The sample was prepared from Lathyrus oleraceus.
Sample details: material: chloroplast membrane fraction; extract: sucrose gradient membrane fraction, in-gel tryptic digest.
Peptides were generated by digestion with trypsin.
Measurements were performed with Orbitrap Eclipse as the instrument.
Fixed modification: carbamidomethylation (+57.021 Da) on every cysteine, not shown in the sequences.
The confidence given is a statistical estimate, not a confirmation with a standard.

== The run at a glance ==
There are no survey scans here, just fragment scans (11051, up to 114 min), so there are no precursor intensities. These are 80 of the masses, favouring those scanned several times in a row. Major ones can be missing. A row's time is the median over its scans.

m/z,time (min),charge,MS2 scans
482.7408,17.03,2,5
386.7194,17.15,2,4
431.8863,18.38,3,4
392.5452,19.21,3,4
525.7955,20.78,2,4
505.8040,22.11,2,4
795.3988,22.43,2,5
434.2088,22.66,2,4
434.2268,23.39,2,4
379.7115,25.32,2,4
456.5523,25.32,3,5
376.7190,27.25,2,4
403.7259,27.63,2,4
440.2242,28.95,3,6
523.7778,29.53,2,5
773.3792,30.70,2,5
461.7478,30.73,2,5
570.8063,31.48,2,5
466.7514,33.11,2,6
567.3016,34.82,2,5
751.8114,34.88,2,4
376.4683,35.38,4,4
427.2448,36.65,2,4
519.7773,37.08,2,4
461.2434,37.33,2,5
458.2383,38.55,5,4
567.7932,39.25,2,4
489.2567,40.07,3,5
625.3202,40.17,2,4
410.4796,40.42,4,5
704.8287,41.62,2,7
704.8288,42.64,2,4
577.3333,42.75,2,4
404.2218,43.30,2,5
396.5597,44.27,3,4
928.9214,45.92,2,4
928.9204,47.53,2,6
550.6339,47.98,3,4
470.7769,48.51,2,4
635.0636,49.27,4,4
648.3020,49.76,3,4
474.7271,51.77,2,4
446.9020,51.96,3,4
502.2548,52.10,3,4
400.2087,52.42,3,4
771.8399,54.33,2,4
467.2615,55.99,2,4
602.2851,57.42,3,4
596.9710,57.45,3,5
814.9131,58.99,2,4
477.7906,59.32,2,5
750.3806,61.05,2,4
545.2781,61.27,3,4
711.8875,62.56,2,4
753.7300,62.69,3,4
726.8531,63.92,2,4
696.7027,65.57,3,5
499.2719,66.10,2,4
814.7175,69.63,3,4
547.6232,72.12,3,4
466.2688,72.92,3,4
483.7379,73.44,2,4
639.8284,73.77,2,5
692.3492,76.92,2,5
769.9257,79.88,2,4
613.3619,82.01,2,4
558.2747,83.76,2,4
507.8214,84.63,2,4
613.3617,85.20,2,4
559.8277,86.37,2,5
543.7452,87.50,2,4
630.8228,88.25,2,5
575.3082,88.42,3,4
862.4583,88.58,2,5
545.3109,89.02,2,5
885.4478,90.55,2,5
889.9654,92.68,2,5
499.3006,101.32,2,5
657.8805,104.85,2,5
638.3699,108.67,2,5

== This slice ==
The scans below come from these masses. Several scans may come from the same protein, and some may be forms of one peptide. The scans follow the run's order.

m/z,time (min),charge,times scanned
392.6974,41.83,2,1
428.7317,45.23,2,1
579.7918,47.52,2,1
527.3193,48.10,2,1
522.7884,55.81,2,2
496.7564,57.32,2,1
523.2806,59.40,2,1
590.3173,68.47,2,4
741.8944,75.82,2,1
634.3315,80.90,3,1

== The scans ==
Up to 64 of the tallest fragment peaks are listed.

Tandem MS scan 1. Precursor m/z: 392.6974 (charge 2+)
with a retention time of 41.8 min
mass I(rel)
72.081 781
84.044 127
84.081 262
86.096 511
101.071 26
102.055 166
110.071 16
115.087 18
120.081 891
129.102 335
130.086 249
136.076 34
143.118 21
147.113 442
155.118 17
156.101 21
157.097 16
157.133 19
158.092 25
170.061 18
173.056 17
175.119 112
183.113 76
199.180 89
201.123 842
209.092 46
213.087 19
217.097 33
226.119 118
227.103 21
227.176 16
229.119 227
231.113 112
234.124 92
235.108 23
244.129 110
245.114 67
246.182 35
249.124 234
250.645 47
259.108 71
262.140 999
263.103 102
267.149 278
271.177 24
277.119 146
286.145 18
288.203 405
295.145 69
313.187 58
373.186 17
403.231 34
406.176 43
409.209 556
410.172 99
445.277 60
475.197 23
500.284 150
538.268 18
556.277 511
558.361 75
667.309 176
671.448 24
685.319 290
Best hit: unknown

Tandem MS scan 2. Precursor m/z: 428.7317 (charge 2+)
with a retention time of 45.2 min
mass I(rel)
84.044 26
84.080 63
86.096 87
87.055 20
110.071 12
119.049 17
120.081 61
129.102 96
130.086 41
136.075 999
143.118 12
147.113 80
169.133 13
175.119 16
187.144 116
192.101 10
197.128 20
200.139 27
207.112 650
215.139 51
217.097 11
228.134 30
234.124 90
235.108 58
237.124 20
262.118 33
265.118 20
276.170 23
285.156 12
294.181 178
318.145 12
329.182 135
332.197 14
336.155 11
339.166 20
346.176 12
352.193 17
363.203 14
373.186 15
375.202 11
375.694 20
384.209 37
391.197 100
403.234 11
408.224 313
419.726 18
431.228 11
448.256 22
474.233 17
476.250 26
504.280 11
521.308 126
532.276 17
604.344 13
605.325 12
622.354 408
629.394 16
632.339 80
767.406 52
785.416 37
Best hit: AYTINFK 99%
Assignments:
147.113  y1
294.181  y2
408.224  y3
521.308  y4
622.354  y5
785.416  y6
235.108  b2
336.155  b3
129.102  y1-18
130.086  y1-17
276.170  y2-18
391.197  y3-17
504.280  y4-17
604.344  y5-18
605.325  y5-17
767.406  y6-18
384.209  y6-18^2
217.097  b2-18
318.145  b3-18
431.228  b4-18
207.112  a2
419.726  precursor-18^2
187.144  internal-TI-28
197.128  internal-TI-18
200.139  internal-IN-28
215.139  internal-TI
228.134  internal-IN
234.124  internal-NF-28
237.124  internal-YT-28
262.118  internal-NF
265.118  internal-YT
329.182  internal-TIN
375.202  internal-INF
476.250  internal-TINF
84.080  imm. K-17
86.096  imm. L/I
87.055  imm. N
120.081  imm. F
136.075  imm. Y

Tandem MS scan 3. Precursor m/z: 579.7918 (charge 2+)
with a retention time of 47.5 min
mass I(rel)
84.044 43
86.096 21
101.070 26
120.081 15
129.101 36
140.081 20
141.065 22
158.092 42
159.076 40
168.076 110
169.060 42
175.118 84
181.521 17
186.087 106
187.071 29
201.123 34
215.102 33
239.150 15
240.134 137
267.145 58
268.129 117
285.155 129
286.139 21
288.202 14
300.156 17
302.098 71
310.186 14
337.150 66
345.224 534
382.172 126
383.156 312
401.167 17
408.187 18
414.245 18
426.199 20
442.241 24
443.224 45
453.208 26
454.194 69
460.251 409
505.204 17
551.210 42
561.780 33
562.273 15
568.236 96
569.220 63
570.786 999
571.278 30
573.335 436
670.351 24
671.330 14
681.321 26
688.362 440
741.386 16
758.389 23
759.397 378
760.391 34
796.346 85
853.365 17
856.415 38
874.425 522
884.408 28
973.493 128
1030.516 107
Best hit: unidentified

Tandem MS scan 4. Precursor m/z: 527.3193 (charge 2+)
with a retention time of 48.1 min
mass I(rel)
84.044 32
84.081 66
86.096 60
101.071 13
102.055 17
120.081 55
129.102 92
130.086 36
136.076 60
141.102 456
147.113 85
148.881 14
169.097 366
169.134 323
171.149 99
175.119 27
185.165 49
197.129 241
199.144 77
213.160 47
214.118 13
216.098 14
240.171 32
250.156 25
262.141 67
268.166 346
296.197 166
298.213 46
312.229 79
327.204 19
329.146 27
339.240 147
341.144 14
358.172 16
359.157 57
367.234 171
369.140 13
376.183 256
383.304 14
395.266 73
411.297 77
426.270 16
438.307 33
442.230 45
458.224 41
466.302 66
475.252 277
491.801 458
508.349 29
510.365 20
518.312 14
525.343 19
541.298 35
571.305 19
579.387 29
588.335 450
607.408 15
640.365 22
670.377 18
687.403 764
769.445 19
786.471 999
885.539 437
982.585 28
Best hit: APVVVLVNDK 99%
Assignments:
147.113  y1
262.141  y2
376.183  y3
475.252  y4
588.335  y5
687.403  y6
786.471  y7
885.539  y8
982.585  y9
491.801  y9^2
169.097  b2
268.166  b3
367.234  b4
466.302  b5
579.387  b6
129.102  y1-18
130.086  y1-17
358.172  y3-18
359.157  y3-17
458.224  y4-17
571.305  y5-17
670.377  y6-17
769.445  y7-17
250.156  b3-18
141.102  a2
240.171  a3
339.240  a4
438.307  a5
518.312  precursor-18^2
169.134  internal-PV-28
171.149  internal-VV-28
185.165  internal-VL-28
197.129  internal-PV
199.144  internal-VV
213.160  internal-VL
214.118  internal-VN
296.197  internal-PVV
298.213  internal-VVV
312.229  internal-VVL
327.204  internal-LVN
329.146  internal-VND
395.266  internal-PVVV
411.297  internal-VVVL
426.270  internal-VLVN
442.230  internal-LVND
508.349  internal-PVVVL
84.081  imm. K-17
86.096  imm. L/I

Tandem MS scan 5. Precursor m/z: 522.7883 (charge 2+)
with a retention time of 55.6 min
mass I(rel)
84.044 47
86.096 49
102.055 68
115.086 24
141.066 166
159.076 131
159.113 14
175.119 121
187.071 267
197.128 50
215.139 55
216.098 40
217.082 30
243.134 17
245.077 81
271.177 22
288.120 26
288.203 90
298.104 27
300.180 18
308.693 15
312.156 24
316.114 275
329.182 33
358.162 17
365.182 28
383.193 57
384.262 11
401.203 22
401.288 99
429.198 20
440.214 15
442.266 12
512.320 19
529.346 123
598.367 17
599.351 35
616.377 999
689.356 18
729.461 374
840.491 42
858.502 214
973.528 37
Best hit: ADEISQIIR 99%
Assignments:
175.119  y1
288.203  y2
401.288  y3
529.346  y4
616.377  y5
308.693  y5^2
729.461  y6
858.502  y7
973.528  y8
187.071  b2
316.114  b3
429.198  b4
271.177  y2-17
384.262  y3-17
512.320  y4-17
598.367  y5-18
599.351  y5-17
300.180  y5-17^2
840.491  y7-18
298.104  b3-18
159.076  a2
288.120  a3
401.203  a4
215.139  internal-EI-28
216.098  internal-SQ
217.082  internal-DE-28
243.134  internal-EI
245.077  internal-DE
329.182  internal-ISQ
358.162  internal-DEI
442.266  internal-ISQI
84.044  imm. E-18
86.096  imm. L/I
102.055  imm. E

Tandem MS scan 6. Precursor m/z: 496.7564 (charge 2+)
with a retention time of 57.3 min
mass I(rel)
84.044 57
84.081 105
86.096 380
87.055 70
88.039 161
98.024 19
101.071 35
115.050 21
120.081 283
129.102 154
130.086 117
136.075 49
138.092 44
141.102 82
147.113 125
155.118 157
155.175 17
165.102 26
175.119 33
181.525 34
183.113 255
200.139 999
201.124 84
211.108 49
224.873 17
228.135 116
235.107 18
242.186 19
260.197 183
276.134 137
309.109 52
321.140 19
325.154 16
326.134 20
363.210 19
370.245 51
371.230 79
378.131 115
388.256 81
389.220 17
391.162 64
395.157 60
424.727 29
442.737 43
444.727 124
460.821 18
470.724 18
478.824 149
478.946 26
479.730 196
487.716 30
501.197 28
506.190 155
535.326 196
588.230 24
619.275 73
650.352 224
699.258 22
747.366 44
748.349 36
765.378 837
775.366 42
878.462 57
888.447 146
Best hit: NLDDFQLK 99%
Assignments:
147.113  y1
260.197  y2
388.256  y3
535.326  y4
650.352  y5
765.378  y6
878.462  y7
228.135  b2
129.102  y1-18
130.086  y1-17
242.186  y2-18
370.245  y3-18
371.230  y3-17
747.366  y6-18
748.349  y6-17
211.108  b2-17
325.154  b3-18
326.134  b3-17
588.230  b5-17
87.055  a1
200.139  a2
276.134  internal-FQ
378.131  internal-DDF
389.220  internal-FQL
391.162  internal-DFQ
506.190  internal-DDFQ
84.044  imm. Q-17
84.081  imm. K-17
86.096  imm. L/I
88.039  imm. D
101.071  imm. Q
120.081  imm. F

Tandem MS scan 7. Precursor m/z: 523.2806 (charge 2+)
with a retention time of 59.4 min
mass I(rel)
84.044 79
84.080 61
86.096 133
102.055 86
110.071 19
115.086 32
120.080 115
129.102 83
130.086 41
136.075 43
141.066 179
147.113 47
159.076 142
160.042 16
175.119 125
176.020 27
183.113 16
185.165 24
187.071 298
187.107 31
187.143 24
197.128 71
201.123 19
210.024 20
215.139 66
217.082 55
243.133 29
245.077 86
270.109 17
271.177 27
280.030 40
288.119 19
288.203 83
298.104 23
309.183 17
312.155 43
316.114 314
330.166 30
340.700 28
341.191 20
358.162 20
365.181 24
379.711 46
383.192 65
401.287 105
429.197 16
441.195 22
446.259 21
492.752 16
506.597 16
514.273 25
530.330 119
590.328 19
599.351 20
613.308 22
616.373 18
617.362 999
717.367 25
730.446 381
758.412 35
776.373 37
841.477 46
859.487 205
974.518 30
Compared with scan 5, the neutral mass is about 0.98 Da heavier. Shared peaks include that scan's b2, b3, b4, y1, y2 and y3. Moved by the same mass, divided by the ion's charge: scan 5's y4 to 530.330, y5 to 617.362, y5^2 to 309.183, y6 to 730.446, y7 to 859.487.
Best hit: ADEISQ[+0.9840]IIR 99%
Assignments:
175.119  y1
288.203  y2
401.287  y3
530.330  y4
617.362  y5
309.183  y5^2
730.446  y6
859.487  y7
974.518  y8
187.071  b2
316.114  b3
429.197  b4
271.177  y2-17
599.351  y5-18
841.477  y7-18
298.104  b3-18
159.076  a2
288.119  a3
514.273  precursor-18^2
183.113  internal-IS-18
201.123  internal-IS
215.139  internal-EI-28
217.082  internal-SQ[+0.9840]
243.133  internal-EI
245.077  internal-DE
312.155  internal-EIS-18
330.166  internal-EIS
358.162  internal-DEI
84.044  imm. E-18
86.096  imm. L/I
102.055  imm. E

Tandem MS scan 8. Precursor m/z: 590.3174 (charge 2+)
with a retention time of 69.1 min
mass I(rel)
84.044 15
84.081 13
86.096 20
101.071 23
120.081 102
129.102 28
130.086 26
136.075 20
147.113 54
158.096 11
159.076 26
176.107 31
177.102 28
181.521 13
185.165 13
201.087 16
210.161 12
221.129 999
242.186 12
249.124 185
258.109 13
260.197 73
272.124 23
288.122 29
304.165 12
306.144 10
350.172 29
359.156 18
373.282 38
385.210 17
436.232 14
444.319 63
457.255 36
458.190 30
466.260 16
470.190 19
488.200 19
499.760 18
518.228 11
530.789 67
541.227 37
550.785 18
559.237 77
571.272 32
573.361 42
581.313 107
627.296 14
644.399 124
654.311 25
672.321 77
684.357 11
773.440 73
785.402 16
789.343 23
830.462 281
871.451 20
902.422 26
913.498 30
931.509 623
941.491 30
Best hit: TFTGEAEAILK 99%
Assignments:
147.113  y1
260.197  y2
373.282  y3
444.319  y4
573.361  y5
644.399  y6
773.440  y7
830.462  y8
931.509  y9
466.260  y9^2
249.124  b2
350.172  b3
129.102  y1-18
130.086  y1-17
242.186  y2-18
913.498  y9-18
457.255  y9-18^2
530.789  y10-18^2
518.228  b5-18
789.343  b8-18
902.422  b9-18
221.129  a2
581.313  precursor-18^2
159.076  internal-TG
201.087  internal-EA
258.109  internal-GEA
272.124  internal-AEA
288.122  internal-TGE
306.144  internal-FTG
359.156  internal-TGEA
385.210  internal-AEAI
84.044  imm. E-18
84.081  imm. K-17
86.096  imm. L/I
120.081  imm. F

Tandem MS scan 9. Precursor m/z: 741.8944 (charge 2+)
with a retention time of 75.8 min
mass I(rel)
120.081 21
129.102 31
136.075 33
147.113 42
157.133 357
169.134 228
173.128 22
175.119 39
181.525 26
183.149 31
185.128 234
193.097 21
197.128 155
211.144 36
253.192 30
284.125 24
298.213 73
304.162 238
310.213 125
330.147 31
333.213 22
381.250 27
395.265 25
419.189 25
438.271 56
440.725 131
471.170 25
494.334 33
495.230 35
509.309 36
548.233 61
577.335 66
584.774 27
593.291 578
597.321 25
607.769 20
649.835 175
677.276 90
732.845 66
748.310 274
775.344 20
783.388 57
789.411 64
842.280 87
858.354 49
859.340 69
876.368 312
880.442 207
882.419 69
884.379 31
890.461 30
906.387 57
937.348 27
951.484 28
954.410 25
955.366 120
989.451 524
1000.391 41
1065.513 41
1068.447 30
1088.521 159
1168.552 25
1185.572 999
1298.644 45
Best hit: AILPVLQAEEDER 99%
Assignments:
175.119  y1
304.162  y2
419.189  y3
548.233  y4
677.276  y5
748.310  y6
876.368  y7
989.451  y8
495.230  y8^2
1088.521  y9
1185.572  y10
593.291  y10^2
649.835  y11^2
185.128  b2
298.213  b3
395.265  b4
494.334  b5
858.354  y7-18
859.340  y7-17
1168.552  y10-17
584.774  y10-17^2
157.133  a2
169.134  internal-PV-28
183.149  internal-LP-28
197.128  internal-PV
211.144  internal-LP
310.213  internal-LPV
438.271  internal-PVLQ
509.309  internal-PVLQA

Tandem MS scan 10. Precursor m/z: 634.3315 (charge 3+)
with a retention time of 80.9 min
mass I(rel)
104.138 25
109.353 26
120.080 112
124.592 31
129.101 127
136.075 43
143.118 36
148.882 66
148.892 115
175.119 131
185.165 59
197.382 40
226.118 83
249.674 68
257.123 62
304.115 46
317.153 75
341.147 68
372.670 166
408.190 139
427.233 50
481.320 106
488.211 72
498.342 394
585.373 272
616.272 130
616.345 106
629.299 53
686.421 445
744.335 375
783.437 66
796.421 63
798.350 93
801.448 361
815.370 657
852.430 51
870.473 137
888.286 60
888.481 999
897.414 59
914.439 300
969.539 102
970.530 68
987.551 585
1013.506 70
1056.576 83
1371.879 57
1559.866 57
Best hit: DPQFQQAVVSDTSPLIR 99%
Assignments:
175.119  y1
498.342  y4
249.674  y4^2
585.373  y5
686.421  y6
801.448  y7
888.481  y8
987.551  y9
341.147  b3
488.211  b4
616.272  b5
744.335  b6
815.370  b7
914.439  b8
1013.506  b9
783.437  y7-18
870.473  y8-18
969.539  y9-18
970.530  y9-17
798.350  b7-17
897.414  b8-17
226.118  internal-PQ
257.123  internal-QQ
304.115  internal-SDT
427.233  internal-QQAV
120.080  imm. F

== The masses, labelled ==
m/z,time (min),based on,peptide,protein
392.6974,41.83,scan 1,unlabelled,-
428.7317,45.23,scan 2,AYTINFK,Uncharacterized protein (A0A9D5GXH4)
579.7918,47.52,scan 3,unlabelled,-
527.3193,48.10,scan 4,APVVVLVNDK,C-terminal processing peptidase (A0A9D4VIZ7)
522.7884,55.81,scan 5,ADEISQIIR,atpA
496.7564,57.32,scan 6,NLDDFQLK,Uncharacterized protein (A0A9D4YK10)
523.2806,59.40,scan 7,ADEISQ[+0.9840]IIR,atpA
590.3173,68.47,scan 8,TFTGEAEAILK,atpA
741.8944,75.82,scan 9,AILPVLQAEEDER,NADH dehydrogenase [ubiquinone] 1 alpha subcomplex subunit 13 (A0A9D5A6W5)
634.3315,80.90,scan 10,DPQFQQAVVSDTSPLIR,C-terminal processing peptidase (A0A9D4VIZ7)

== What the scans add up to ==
- Scans 4 and 10: 2 peptides of C-terminal processing peptidase (KIW84_071701, A0A9D4VIZ7). These scans cover residues 351-377 of its 466 residues.
- Scans 5, 7 and 8: 2 peptides of ATP synthase subunit alpha, chloroplastic (atpA, P08215). These scans cover residues 6-14 and 481-491 of its 501 residues.